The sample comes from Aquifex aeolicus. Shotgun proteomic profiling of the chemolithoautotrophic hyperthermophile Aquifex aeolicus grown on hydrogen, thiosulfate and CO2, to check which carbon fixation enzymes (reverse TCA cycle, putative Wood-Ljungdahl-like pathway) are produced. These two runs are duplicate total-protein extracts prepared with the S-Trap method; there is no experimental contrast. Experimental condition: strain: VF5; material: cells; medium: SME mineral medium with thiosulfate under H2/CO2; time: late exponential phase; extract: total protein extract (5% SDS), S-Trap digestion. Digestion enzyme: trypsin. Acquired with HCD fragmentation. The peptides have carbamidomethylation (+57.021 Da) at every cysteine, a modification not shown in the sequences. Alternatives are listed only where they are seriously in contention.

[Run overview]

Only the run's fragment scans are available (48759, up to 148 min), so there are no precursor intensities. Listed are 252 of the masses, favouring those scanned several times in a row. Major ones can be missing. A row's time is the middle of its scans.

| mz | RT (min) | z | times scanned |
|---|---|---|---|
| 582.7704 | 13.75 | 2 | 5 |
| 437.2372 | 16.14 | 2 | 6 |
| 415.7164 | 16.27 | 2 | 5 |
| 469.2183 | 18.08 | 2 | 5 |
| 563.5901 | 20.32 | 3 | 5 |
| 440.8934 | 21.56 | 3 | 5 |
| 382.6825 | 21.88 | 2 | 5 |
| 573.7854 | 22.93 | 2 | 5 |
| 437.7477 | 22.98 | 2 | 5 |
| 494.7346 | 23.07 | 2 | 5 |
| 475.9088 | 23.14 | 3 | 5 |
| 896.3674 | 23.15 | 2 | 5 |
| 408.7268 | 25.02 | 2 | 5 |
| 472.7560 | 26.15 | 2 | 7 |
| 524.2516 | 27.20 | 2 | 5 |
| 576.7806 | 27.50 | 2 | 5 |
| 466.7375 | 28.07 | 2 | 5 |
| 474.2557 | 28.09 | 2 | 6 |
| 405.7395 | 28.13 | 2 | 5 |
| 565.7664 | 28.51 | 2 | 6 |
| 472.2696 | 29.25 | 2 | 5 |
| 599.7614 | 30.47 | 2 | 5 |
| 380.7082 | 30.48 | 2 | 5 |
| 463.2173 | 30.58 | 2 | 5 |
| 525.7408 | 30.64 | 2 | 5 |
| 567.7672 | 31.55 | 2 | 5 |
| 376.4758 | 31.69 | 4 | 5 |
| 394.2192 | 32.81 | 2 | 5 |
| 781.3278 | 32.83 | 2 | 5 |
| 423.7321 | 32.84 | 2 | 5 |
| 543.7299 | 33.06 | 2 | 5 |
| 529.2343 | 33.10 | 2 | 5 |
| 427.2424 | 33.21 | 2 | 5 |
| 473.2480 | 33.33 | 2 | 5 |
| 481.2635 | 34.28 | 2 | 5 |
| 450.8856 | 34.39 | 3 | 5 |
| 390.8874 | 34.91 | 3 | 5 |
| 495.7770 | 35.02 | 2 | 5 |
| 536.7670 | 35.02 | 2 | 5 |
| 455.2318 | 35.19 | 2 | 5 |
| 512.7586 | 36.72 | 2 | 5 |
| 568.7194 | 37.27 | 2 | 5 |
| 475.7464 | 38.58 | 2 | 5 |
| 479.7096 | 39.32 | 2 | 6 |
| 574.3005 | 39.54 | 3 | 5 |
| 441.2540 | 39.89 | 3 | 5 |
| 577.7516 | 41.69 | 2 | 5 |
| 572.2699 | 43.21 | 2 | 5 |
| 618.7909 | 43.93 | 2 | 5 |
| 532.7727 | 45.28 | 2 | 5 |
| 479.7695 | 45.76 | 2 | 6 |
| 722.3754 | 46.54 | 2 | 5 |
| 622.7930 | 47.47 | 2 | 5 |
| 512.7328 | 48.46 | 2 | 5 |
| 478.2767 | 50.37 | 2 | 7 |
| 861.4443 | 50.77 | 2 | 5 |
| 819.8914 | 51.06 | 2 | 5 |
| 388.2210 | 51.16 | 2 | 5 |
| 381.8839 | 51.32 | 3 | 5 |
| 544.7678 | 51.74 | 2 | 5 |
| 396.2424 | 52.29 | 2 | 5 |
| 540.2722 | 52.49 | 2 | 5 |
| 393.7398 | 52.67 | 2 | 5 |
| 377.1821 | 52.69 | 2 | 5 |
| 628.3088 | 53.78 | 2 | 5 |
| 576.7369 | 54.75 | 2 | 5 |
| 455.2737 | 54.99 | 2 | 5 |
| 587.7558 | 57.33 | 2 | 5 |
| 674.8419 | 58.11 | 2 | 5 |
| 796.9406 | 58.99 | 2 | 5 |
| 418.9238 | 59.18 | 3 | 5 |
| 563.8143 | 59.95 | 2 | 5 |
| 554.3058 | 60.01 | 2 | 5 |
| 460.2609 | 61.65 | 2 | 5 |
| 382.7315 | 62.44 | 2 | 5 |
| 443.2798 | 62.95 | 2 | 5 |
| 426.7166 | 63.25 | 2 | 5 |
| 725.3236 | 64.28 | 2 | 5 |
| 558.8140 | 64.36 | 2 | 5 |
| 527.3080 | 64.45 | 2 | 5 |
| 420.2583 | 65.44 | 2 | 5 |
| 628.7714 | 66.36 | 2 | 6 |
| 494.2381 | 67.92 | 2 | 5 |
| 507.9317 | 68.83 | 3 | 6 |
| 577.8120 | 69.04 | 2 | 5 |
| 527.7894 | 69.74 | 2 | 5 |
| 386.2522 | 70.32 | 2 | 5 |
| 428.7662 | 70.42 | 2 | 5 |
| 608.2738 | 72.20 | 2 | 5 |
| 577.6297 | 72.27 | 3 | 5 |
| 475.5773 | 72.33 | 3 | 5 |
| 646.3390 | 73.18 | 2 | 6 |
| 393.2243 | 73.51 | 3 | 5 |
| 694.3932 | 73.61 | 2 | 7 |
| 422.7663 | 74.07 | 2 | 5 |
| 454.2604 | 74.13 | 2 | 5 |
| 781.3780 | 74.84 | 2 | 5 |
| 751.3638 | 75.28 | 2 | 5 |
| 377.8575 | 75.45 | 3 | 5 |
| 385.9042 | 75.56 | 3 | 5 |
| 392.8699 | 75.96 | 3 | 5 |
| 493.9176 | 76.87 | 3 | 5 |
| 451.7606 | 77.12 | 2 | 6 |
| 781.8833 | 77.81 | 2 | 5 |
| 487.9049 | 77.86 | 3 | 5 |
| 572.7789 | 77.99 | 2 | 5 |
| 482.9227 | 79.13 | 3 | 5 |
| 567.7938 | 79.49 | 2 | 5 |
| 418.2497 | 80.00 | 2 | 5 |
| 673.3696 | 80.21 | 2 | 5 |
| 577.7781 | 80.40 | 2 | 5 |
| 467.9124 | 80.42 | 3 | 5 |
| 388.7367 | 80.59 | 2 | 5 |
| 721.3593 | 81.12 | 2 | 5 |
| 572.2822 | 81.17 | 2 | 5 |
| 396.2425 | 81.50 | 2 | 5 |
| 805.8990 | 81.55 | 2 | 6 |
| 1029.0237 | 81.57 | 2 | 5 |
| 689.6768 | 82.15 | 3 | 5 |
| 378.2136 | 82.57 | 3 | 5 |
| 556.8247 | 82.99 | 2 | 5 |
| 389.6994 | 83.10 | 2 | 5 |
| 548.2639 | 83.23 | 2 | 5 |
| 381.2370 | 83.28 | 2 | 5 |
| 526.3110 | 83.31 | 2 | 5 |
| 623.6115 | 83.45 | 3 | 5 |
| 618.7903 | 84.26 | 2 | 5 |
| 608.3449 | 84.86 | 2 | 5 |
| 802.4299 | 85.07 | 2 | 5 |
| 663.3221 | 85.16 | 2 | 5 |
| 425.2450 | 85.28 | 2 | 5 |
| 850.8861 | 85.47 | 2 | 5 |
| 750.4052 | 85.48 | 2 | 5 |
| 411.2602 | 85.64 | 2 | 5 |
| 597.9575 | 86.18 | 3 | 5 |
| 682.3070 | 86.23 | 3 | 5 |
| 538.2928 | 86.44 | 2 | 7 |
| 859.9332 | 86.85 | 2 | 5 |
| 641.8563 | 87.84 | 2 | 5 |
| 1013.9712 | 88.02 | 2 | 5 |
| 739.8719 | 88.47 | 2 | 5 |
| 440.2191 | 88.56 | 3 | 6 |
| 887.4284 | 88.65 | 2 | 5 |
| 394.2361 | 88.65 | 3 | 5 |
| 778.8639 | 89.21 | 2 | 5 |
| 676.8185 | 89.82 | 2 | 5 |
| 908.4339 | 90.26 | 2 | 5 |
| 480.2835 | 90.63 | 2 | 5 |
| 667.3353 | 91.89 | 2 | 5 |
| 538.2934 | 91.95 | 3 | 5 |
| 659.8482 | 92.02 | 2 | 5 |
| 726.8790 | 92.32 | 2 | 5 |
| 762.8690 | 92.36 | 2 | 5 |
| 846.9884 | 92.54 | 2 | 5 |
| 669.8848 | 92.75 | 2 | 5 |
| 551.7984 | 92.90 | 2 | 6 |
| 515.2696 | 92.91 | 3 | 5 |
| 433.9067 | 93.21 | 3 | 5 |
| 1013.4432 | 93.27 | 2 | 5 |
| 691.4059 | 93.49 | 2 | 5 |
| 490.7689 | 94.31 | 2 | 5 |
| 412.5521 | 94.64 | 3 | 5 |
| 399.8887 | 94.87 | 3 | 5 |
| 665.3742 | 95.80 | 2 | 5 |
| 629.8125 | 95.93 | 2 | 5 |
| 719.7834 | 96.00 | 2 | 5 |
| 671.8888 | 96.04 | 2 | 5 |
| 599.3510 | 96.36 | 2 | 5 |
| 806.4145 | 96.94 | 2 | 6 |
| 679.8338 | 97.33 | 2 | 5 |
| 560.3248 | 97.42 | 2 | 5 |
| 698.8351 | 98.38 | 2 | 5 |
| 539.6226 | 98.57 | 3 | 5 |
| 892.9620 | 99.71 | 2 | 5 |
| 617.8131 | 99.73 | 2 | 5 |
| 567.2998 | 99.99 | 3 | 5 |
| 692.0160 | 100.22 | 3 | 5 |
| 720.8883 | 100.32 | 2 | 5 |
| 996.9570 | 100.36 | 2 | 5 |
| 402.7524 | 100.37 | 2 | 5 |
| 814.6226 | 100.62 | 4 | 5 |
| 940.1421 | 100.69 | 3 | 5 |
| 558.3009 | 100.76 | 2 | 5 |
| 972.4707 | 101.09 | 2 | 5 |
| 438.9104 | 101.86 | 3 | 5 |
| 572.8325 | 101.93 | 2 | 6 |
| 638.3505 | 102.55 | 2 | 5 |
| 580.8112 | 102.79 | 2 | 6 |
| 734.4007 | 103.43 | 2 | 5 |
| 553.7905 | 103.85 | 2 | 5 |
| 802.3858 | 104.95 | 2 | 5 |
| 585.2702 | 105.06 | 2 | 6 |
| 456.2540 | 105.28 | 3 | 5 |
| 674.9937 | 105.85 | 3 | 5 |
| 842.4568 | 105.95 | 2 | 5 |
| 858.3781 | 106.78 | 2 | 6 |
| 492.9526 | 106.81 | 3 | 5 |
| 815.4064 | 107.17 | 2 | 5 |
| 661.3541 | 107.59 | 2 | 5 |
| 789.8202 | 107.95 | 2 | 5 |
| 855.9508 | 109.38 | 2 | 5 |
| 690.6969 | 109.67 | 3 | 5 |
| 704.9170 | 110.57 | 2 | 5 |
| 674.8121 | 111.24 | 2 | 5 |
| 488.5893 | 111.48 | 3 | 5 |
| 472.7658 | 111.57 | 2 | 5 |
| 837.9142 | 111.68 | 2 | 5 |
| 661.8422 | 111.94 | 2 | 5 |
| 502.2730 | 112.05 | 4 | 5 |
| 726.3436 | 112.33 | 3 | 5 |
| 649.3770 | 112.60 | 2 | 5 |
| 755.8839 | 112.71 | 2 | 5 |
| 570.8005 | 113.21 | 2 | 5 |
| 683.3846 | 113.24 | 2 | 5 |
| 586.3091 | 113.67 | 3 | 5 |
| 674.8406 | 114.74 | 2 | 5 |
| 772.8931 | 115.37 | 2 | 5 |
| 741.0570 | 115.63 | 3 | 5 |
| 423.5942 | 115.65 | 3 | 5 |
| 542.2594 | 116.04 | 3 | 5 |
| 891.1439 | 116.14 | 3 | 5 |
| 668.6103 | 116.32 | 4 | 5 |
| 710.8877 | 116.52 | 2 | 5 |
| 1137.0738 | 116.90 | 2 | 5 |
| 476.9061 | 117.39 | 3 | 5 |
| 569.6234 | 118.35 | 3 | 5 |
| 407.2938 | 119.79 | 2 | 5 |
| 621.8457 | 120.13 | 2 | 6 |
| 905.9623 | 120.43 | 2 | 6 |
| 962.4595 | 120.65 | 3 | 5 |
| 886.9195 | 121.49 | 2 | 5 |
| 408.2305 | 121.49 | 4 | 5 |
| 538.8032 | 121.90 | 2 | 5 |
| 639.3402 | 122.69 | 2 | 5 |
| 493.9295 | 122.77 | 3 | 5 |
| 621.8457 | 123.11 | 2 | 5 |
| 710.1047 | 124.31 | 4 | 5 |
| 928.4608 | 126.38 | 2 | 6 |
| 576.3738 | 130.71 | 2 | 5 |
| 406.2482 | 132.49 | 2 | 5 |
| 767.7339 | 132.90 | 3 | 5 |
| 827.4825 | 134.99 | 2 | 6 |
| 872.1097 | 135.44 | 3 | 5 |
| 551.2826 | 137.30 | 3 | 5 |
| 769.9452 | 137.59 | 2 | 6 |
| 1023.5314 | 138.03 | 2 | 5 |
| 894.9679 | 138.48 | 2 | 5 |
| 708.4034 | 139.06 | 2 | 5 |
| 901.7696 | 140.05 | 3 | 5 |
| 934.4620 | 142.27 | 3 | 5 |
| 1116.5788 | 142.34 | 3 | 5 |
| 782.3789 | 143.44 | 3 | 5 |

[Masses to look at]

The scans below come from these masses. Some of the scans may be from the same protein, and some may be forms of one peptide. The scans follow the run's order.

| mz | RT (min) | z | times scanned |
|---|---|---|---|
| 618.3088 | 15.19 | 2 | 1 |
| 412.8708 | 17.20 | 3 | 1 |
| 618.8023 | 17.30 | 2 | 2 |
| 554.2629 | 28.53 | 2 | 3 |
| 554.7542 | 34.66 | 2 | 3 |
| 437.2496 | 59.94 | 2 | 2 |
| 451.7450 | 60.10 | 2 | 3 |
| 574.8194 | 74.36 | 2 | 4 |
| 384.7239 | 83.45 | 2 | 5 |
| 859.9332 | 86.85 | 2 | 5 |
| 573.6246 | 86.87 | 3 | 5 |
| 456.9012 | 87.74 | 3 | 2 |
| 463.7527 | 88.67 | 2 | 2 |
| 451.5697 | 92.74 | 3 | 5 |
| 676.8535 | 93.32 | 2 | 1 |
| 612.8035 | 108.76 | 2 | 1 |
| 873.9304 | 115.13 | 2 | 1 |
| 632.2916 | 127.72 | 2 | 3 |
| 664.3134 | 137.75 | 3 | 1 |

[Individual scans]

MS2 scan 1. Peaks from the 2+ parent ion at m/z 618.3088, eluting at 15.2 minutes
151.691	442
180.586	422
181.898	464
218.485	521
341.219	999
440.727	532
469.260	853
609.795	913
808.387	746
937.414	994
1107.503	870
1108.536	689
Marked peaks:
ion	m/z
p-NH3++	609.795
y8	937.414
y10	1107.503
Ranked matches: {"KGIENANYNGR": "60%"}
Protein: Uncharacterized protein aq_616 (aq_616, O66868), if the peptide is right

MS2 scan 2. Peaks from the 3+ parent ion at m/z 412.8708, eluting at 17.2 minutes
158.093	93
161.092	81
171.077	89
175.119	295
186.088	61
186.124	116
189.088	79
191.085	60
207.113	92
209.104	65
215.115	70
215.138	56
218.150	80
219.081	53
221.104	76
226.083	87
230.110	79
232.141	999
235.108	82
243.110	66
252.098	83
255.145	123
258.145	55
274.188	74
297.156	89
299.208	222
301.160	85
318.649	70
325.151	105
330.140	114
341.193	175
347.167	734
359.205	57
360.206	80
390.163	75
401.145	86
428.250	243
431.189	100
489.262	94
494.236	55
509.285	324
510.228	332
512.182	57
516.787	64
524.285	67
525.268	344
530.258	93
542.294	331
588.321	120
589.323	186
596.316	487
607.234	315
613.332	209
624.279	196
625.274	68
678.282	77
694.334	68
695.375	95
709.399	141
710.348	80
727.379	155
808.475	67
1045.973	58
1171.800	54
Marked peaks:
ion	m/z
y1-NH3	158.093
y1	175.119
internal NA	186.088
b2	186.124
y2-NH3	215.115
y2	232.141
b3	299.208
y3-NH3	330.140
y3	347.167
b4	428.250
b9-H2O++	494.236
y4	510.228
b5-H2O	524.285
b5-NH3	525.268
b5	542.294
b6	613.332
y5	624.279
y6-NH3	678.282
b7-NH3	710.348
b7	727.379
Ranked matches: {"KGIENANYN[+0.9840]GR": "99%"}
Protein: Uncharacterized protein aq_616 (aq_616, O66868)

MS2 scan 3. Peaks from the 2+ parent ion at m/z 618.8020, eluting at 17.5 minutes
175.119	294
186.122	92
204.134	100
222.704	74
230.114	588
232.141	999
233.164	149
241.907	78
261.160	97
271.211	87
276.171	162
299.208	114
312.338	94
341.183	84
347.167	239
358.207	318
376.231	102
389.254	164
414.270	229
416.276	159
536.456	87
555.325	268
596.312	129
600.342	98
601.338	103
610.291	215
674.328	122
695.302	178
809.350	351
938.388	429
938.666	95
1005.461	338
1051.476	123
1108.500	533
Same neutral mass as scan 2, at another charge and at about the same time. Recurring here: that scan's b2, b3, y1, y2 and y3.
Marked peaks:
ion	m/z
y1	175.119
b2	186.122
y2	232.141
a3	271.211
b3	299.208
y3	347.167
b6-NH3	596.312
p-NH3++	610.291
y6	695.302
y7	809.350
y8	938.388
b9	1005.461
y9	1051.476
y10	1108.500
Ranked matches: {"KGIENANYN[+0.9840]GR": "99%"}
Protein: Uncharacterized protein aq_616 (aq_616, O66868)

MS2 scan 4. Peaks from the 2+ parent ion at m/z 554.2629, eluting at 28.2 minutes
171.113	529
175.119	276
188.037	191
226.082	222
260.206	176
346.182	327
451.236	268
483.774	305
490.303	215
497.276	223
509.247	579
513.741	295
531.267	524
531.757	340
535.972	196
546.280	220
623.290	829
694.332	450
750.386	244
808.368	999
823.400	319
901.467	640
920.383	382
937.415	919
Marked peaks:
ion	m/z
b2	171.113
y1	175.119
y3	346.182
y4	509.247
y5	623.290
y6	694.332
y7	808.368
y8-NH3	920.383
y8	937.415
Ranked matches: {"GIENANYNGR": "99%"}
Protein: Uncharacterized protein aq_616 (aq_616, O66868)

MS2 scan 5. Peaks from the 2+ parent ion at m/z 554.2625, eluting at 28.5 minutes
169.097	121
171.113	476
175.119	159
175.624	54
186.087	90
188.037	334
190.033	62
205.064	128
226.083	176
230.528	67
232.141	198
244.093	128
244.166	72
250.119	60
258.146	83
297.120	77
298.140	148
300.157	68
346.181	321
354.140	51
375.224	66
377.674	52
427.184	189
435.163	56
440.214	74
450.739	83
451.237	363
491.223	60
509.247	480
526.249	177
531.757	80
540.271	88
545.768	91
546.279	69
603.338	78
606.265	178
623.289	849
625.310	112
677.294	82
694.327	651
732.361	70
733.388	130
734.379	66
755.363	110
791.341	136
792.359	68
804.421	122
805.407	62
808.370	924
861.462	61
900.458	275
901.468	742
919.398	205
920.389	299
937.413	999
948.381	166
Same precursor as scan 4 and at about the same time. Recurring here: scan 4's b2, y1, y3, y4, y5, y6, y7 and y8.
Marked peaks:
ion	m/z
b2	171.113
y1	175.119
internal NA	186.087
internal EN-H2O	226.083
y2	232.141
internal EN	244.093
b3	300.157
y3	346.181
y4	509.247
y5-NH3	606.265
y5	623.289
y6-NH3	677.294
y6	694.327
y7-NH3	791.341
y7	808.370
y8-H2O	919.398
y8-NH3	920.389
y8	937.413
Ranked matches: {"GIENANYNGR": "99%"}
Protein: Uncharacterized protein aq_616 (aq_616, O66868)

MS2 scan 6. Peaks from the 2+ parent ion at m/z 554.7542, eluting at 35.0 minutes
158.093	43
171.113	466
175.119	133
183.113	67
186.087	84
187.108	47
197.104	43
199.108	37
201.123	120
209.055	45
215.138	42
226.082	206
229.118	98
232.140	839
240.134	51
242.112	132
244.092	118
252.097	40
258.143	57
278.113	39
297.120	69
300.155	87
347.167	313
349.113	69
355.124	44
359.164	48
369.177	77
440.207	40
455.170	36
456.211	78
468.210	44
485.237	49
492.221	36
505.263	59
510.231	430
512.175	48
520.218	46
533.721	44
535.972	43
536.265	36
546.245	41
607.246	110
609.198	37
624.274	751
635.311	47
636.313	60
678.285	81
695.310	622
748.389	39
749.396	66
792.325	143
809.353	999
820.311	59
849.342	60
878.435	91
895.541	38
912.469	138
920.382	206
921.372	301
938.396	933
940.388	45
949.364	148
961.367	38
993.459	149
Compared with scan 4, this peptide measures about 0.98 Da heavier. Recurring here: scan 4's b2 and y1. Moved by the same mass: that scan's y3 to 347.167, y4 to 510.231, y5 to 624.274, y6 to 695.310, y7 to 809.353.
Marked peaks:
ion	m/z
y1-NH3	158.093
b2	171.113
y1	175.119
internal NA	186.087
internal EN-H2O	226.082
y2	232.140
internal EN	244.092
internal NY	278.113
b3	300.155
y3	347.167
b5-NH3	468.210
b5	485.237
y4-H2O	492.221
y4	510.231
p-NH3++	546.245
y5-NH3	607.246
y5	624.274
y6-NH3	678.285
y6	695.310
y7-NH3	792.325
y7	809.353
y8-H2O	920.382
y8-NH3	921.372
y8	938.396
Ranked matches: {"GIENANYN[+0.9840]GR": "99%"}
Protein: Uncharacterized protein aq_616 (aq_616, O66868)

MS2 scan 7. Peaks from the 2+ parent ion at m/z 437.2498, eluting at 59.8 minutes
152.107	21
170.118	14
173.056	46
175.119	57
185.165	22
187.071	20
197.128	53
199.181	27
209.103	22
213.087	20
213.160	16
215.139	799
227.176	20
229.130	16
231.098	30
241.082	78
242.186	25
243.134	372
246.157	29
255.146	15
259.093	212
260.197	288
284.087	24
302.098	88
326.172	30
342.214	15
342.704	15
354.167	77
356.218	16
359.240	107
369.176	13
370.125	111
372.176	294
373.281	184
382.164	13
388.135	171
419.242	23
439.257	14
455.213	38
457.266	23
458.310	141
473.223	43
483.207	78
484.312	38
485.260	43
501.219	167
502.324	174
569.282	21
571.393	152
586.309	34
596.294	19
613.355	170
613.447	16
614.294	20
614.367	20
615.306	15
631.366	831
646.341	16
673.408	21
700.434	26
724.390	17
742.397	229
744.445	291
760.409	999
Marked peaks:
ion	m/z
internal LL-CO	199.181
a2	215.139
internal LL	227.176
internal EE-CO	231.098
internal EE-H2O	241.082
y2-H2O	242.186
b2	243.134
internal EE	259.093
y2	260.197
b3-H2O	354.167
internal ELL	356.218
internal EEE-H2O	370.125
b3	372.176
y3	373.281
internal EEE	388.135
a4	473.223
b4-H2O	483.207
y4-H2O	484.312
internal EELL	485.260
b4	501.219
y4	502.324
b5-H2O	596.294
y5-H2O	613.355
y5	631.366
y6-H2O	742.397
y6	760.409
Ranked matches: {"LEEELLK": "99%"}
Protein: Uncharacterized protein aq_616 (aq_616, O66868)

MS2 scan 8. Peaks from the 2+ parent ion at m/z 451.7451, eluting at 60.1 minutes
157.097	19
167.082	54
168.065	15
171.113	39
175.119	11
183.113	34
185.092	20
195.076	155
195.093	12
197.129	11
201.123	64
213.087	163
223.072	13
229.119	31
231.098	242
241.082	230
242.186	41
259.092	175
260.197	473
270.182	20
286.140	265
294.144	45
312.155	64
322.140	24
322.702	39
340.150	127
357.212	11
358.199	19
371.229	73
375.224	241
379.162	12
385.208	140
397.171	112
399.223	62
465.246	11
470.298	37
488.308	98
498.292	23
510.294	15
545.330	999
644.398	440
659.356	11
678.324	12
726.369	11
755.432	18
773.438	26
Marked peaks:
ion	m/z
internal VG	157.097
internal GL	171.113
internal EV-CO	201.123
internal EV	229.119
a2	231.098
b2-H2O	241.082
y2-H2O	242.186
b2	259.092
y2	260.197
internal VGL	270.182
internal EVG	286.140
y6++	322.702
b3-H2O	340.150
y3-H2O	357.212
y3-NH3	358.199
y3	375.224
internal VGLD	385.208
b4-H2O	397.171
internal EVGL	399.223
y4-H2O	470.298
y4	488.308
y5	545.330
y6	644.398
y7-H2O	755.432
y7	773.438
Ranked matches: {"EEVGLDIK": "99%"}
Protein: Uncharacterized protein aq_616 (aq_616, O66868)

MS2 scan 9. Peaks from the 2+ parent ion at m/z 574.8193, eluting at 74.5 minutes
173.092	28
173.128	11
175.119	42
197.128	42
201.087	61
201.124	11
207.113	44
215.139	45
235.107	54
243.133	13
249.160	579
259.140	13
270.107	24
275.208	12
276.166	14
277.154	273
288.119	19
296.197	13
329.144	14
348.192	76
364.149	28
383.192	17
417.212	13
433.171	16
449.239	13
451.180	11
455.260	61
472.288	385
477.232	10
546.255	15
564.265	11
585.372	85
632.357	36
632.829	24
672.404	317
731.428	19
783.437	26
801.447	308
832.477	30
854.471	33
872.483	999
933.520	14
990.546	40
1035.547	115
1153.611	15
Marked peaks:
ion	m/z
internal AE-CO	173.092
internal SI-CO	173.128
y1	175.119
internal PV	197.128
internal AE	201.087
internal SI	201.124
internal YA-CO	207.113
internal YA	235.107
a2	249.160
internal AES-H2O	270.107
y2	276.166
b2	277.154
internal AES	288.119
b3	348.192
internal YAE	364.149
a4	449.239
internal YAES	451.180
y4-NH3	455.260
y4	472.288
b4	477.232
b5-H2O	546.255
b5	564.265
y5	585.372
y6	672.404
y7-H2O	783.437
y7	801.447
y8-H2O	854.471
y8	872.483
y9	1035.547
Ranked matches: {"LYAESIPVTR": "99%"}
Protein: Uncharacterized protein aq_616 (aq_616, O66868)

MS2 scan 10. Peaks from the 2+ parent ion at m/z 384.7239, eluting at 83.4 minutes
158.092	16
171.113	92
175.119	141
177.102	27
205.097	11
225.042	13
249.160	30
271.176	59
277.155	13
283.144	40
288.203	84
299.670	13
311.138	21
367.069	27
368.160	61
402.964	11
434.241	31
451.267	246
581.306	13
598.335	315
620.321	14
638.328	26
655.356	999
Marked peaks: none
Ranked matches: no peptide assigned

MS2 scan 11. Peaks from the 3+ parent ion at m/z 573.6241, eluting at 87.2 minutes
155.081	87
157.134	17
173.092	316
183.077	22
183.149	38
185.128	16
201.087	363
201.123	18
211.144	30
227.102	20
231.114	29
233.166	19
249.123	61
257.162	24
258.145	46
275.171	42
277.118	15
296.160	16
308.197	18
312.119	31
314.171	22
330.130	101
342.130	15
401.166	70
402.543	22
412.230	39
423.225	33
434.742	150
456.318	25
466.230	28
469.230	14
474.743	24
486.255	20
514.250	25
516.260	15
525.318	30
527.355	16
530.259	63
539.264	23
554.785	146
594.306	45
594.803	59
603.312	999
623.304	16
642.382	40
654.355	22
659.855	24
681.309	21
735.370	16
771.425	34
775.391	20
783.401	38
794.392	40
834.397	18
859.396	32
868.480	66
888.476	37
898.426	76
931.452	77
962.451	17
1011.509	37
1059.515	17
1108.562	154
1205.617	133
Marked peaks:
ion	m/z
internal AL-CO	157.134
a2	173.092
b2-H2O	183.077
internal LP-CO	183.149
internal AL	185.128
b2	201.087
internal LP	211.144
y2-H2O	257.162
y2-NH3	258.145
y2	275.171
internal EAL-H2O	296.160
internal LPP	308.197
b3-H2O	312.119
internal EAL	314.171
b3	330.130
b4	401.166
y3	412.230
internal PPLD	423.225
a5	486.255
b5	514.250
y4	525.318
y9++	554.785
y10-H2O++	594.306
y10-NH3++	594.803
y10++	603.312
y5	654.355
y11++	659.855
internal PPLDEE	681.309
y6	783.401
y7	898.426
y8	1011.509
y9	1108.562
y10	1205.617
Ranked matches: {"AEEALPPLDEELHQK": "99%"}
Protein: Uncharacterized protein aq_616 (aq_616, O66868)

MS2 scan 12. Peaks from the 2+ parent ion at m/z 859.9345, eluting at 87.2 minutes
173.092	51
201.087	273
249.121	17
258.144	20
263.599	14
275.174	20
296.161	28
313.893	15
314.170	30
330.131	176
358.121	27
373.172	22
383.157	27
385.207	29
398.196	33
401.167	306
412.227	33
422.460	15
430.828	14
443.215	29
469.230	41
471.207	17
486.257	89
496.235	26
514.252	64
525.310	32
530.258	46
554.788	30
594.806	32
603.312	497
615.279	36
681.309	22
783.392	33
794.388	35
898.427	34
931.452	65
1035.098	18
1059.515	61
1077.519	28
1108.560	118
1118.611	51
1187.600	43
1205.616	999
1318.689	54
Same neutral mass as scan 11, in a different charge state and at about the same time. Shared peaks include that scan's y3, y4, y6, y7, y9, y9++, y10 and y10++.
Marked peaks:
ion	m/z
a2	173.092
b2	201.087
y2-NH3	258.144
y2	275.174
internal EAL-H2O	296.161
internal EAL	314.170
b3	330.131
a4	373.172
b4-H2O	383.157
b4	401.167
y3	412.227
internal EEAL	443.215
a5	486.257
b5-H2O	496.235
b5	514.252
y4	525.310
y9++	554.788
y10-NH3++	594.806
y10++	603.312
internal PPLDEE	681.309
y6	783.392
y7	898.427
y9	1108.560
y10-H2O	1187.600
y10	1205.616
y11	1318.689
Ranked matches: {"AEEALPPLDEELHQK": "99%"}
Protein: Uncharacterized protein aq_616 (aq_616, O66868)

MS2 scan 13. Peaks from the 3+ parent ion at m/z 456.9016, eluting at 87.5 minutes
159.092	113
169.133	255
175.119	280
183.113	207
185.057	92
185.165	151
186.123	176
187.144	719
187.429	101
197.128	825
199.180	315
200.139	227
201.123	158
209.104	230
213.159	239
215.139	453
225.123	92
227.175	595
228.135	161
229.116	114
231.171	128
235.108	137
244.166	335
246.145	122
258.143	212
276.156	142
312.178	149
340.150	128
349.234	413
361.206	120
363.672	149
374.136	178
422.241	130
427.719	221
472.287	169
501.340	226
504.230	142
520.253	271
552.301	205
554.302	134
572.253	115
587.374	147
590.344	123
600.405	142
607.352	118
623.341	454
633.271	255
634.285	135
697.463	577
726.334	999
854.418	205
Marked peaks:
ion	m/z
y2-H2O	258.143
y2	276.156
y5++	312.178
b4	504.230
y4	552.301
y5	623.341
b5	633.271
Ranked matches: {"KMPM[+15.9949]ELAYIEK": "60%", "KM[+15.9949]PMELAYIEK": "30%"}
Positional isomers that this scan does not fully resolve.
Protein: Uncharacterized protein aq_616 (aq_616, O66868)

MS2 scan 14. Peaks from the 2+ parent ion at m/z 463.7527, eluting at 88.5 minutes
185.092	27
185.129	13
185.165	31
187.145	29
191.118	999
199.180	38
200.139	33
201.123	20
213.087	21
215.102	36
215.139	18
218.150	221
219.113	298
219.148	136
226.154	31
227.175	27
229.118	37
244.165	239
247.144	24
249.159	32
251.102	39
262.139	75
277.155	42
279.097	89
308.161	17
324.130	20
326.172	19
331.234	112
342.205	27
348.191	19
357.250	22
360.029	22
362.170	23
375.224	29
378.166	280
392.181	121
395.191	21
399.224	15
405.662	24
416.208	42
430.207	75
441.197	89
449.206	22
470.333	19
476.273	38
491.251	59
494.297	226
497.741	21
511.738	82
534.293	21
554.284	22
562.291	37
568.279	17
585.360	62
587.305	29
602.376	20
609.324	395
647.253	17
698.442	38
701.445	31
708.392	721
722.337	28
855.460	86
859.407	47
Marked peaks:
ion	m/z
internal LA	185.129
a2	191.118
y2-H2O	200.139
y2-NH3	201.123
internal VD	215.102
y2	218.150
b2	219.113
internal FV-CO	219.148
internal FV	247.144
internal YL-CO	249.159
internal DY-CO	251.102
internal YL	277.155
internal DY	279.097
y3	331.234
internal YLA	348.191
internal FVD	362.170
internal VDY	378.166
internal DYL	392.181
internal VDYL	491.251
y4	494.297
y5	609.324
y6	708.392
y7	855.460
Ranked matches: {"AFVDYLAK": "99%"}
Protein: Uncharacterized protein aq_616 (aq_616, O66868)

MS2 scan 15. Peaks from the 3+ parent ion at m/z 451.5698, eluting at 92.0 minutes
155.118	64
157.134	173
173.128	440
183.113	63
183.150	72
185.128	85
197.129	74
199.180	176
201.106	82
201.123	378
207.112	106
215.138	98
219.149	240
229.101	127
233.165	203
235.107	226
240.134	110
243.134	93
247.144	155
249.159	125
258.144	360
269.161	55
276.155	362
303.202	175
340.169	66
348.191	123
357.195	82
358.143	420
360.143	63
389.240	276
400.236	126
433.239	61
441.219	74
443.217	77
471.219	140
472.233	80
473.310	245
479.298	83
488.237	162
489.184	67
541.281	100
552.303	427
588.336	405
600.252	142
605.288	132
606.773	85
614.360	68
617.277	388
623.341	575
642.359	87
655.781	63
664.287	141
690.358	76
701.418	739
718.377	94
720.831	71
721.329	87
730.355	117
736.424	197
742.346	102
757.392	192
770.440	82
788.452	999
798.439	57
Marked peaks:
ion	m/z
y2-H2O	258.144
y2	276.155
b3-NH3	340.169
internal LAY	348.191
b3	357.195
internal PME	358.143
internal MPM	360.143
y3	389.240
y7++	433.239
b4	488.237
internal MPME	489.184
y4	552.303
b5-NH3	600.252
b5	617.277
y5	623.341
y6	736.424
Ranked matches: {"KMPMELAYIEK": "99%"}
Protein: Uncharacterized protein aq_616 (aq_616, O66868)
Probably co-isolated: LSLDGIGVK [z=2] - b2 201.123, y3 303.202, y5 473.310, y6 588.336, y7 701.418, y8 788.452

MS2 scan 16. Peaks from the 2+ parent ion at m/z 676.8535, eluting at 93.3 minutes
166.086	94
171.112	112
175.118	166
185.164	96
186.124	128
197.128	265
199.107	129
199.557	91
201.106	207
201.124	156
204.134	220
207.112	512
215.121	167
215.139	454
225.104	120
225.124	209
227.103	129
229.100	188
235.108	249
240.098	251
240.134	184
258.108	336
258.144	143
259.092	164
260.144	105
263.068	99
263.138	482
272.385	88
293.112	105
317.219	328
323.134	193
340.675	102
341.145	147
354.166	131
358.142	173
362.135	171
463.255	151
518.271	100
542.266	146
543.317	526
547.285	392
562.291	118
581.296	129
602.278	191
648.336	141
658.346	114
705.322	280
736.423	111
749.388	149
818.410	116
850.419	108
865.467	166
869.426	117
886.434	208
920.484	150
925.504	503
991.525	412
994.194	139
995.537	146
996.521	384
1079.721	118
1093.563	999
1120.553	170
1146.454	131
Marked peaks:
ion	m/z
y2-H2O	258.144
b2	260.144
y9++	547.285
y6	736.423
y7	865.467
y8	996.521
y9	1093.563
Ranked matches: {"KMPMELAYIEK": "90%"}
Protein: Uncharacterized protein aq_616 (aq_616, O66868)

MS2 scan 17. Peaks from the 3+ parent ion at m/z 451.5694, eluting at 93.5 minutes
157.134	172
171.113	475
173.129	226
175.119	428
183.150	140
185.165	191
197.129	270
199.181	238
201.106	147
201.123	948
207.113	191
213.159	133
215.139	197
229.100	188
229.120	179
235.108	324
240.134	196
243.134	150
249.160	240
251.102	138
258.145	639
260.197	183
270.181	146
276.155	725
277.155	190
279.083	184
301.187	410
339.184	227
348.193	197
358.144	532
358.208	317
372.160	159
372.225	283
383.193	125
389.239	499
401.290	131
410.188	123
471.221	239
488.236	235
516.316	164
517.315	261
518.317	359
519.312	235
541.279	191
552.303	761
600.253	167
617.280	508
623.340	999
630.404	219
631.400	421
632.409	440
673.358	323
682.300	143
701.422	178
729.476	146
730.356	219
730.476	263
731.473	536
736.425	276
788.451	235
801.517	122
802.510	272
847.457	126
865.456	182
Same precursor as scan 15. Recurring here: that scan's b4, b5, y2, y3, y4, y5 and y6.
Marked peaks:
ion	m/z
y2-H2O	258.145
y2	276.155
b3-H2O	339.184
internal LAY	348.193
internal PME	358.144
y3	389.239
b4	488.236
y4	552.303
b5-NH3	600.253
b5	617.280
y5	623.340
b6	730.356
y6	736.425
y7-H2O	847.457
Ranked matches: {"KMPMELAYIEK": "99%"}
Protein: Uncharacterized protein aq_616 (aq_616, O66868)

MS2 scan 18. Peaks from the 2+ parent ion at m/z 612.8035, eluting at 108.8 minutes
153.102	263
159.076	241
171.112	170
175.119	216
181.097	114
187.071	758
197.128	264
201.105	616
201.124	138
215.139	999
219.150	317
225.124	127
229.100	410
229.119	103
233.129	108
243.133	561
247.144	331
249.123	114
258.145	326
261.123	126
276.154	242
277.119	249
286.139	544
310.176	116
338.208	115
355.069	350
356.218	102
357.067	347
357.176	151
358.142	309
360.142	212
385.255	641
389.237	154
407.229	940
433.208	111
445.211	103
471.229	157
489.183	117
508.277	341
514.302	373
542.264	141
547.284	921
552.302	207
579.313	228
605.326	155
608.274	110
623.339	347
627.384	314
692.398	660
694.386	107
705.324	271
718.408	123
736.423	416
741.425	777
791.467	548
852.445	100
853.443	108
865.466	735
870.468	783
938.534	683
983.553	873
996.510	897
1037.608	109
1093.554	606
Relative to scan 17, the neutral mass is about 128.09 Da lighter. The peaks in common include that scan's y2, y3, y4, y5 and y6. Shifted by that mass: scan 17's b4 to 360.142 (b3 here), b5 to 489.183 (b4 here).
Marked peaks:
ion	m/z
a2	201.105
b2	229.100
y2-H2O	258.145
y2	276.154
internal PME	358.142
b3	360.142
y3	389.237
internal MELA	445.211
internal PMEL	471.229
b4	489.183
internal PMELA	542.264
y9++	547.284
y4	552.302
y5-H2O	605.326
y5	623.339
internal PMELAY	705.324
y6-H2O	718.408
y6	736.423
y7	865.466
y8	996.510
y9	1093.554
Ranked matches: {"MPMELAYIEK": "99%"}
Protein: Uncharacterized protein aq_616 (aq_616, O66868)
Probably co-isolated: EILENLEPIR [z=2] - y1 175.119, b2 243.133, b3 356.218, y3 385.255, y5 627.384, y6 741.425, y7 870.468, y8 983.553

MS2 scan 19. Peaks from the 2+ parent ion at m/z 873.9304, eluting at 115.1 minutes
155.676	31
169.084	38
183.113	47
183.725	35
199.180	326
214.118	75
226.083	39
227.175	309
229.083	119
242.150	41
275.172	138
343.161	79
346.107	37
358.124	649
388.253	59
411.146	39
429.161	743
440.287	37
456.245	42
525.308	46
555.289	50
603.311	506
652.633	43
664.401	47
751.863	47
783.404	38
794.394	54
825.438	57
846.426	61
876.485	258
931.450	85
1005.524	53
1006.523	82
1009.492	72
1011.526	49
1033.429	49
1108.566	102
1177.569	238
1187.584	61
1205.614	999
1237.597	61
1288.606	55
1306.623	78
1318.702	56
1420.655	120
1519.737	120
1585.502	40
Compared with scan 12, this peptide measures about 27.99 Da heavier. The peaks in common include scan 12's y2, y4, y6, y9, y10, y10++ and y11. Moved by the same mass: that scan's b2 to 229.083, b3 to 358.124, b4 to 429.161.
Marked peaks:
ion	m/z
b2	229.083
y2	275.172
b3	358.124
b4-H2O	411.146
b4	429.161
y4	525.308
y10++	603.311
y6	783.404
y8	1011.526
y9	1108.566
y10	1205.614
y11	1318.702
Ranked matches: {"[+27.9949]-AEEALPPLDEELHQK": "90%"}
Protein: Uncharacterized protein aq_616 (aq_616, O66868)

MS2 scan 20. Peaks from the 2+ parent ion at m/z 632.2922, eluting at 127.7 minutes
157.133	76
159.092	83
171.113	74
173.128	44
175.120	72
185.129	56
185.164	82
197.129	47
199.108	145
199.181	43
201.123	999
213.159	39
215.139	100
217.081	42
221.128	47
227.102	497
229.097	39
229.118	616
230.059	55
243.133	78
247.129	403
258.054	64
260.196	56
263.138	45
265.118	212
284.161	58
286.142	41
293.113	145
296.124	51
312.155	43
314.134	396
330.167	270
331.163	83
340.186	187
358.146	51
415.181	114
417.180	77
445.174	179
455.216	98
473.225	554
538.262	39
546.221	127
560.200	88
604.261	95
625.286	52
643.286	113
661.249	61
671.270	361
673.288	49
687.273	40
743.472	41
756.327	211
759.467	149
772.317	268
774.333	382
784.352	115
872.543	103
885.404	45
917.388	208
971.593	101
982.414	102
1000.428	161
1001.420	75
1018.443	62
Marked peaks: none
Ranked matches: none found

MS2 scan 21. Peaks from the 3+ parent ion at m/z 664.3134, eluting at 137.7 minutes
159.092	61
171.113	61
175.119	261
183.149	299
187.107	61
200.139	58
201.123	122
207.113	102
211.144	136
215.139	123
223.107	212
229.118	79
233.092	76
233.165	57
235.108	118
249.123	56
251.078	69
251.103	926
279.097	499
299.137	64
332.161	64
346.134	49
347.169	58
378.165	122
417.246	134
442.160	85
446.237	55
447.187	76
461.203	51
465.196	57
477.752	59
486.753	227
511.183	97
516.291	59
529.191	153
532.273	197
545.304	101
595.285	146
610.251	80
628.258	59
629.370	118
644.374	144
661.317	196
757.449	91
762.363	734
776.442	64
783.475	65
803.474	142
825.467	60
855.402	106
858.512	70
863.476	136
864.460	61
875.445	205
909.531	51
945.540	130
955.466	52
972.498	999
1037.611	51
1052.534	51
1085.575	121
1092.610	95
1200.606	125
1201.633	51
Marked peaks:
ion	m/z
y1	175.119
internal LP-CO	183.149
internal VS	187.107
internal DL-CO	201.123
internal LP	211.144
internal IT	215.139
internal DL	229.118
a2	251.103
b2	279.097
b3	378.165
y3	417.246
internal YYD	442.160
b4-H2O	447.187
b4	465.196
y8-H2O++	477.752
y8++	486.753
internal SYYD	529.191
y4	532.273
b5-H2O	610.251
b5	628.258
y5	661.317
y6	762.363
y7	875.445
y8-NH3	955.466
y8	972.498
y9	1085.575
y10	1200.606
Ranked matches: {"DYVSYYDLPITEDLER": "99%"}
Protein: Uncharacterized protein aq_616 (aq_616, O66868)

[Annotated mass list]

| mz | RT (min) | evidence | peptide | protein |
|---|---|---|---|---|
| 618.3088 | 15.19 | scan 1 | KGIENANYNGR (uncertain) | aq_616, if the peptide is right |
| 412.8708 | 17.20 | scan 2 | KGIENANYN[+0.9840]GR | aq_616 |
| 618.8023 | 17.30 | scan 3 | KGIENANYN[+0.9840]GR | aq_616 |
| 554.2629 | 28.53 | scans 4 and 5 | GIENANYNGR | aq_616 |
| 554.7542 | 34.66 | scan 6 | GIENANYN[+0.9840]GR | aq_616 |
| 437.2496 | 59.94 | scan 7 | LEEELLK | aq_616 |
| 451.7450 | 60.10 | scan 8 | EEVGLDIK | aq_616 |
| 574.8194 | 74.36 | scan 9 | LYAESIPVTR | aq_616 |
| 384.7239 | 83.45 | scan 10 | not assigned | - |
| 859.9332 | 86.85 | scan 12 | AEEALPPLDEELHQK | aq_616 |
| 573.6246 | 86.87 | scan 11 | AEEALPPLDEELHQK | aq_616 |
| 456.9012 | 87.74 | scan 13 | KMPM[+15.9949]ELAYIEK (site uncertain) | aq_616 |
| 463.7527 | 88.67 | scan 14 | AFVDYLAK | aq_616 |
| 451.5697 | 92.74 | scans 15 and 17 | KMPMELAYIEK | aq_616 |
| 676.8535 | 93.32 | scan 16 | KMPMELAYIEK | aq_616 |
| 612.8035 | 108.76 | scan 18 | MPMELAYIEK | aq_616 |
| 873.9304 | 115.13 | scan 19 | [+27.9949]-AEEALPPLDEELHQK | aq_616 |
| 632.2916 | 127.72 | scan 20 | not assigned | - |
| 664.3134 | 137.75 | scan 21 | DYVSYYDLPITEDLER | aq_616 |

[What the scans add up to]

- Scans 2, 3, 4, 5, 6, 7, 8, 9, 11, 12, 13, 14, 15, 16, 17, 18, 19 and 21: 10 peptides of Uncharacterized protein aq_616 (aq_616, O66868). These scans cover residues 11-21, 25-32, 55-81, 97-126 and 151-160 of its 167 residues. Scan 1 may belong here too.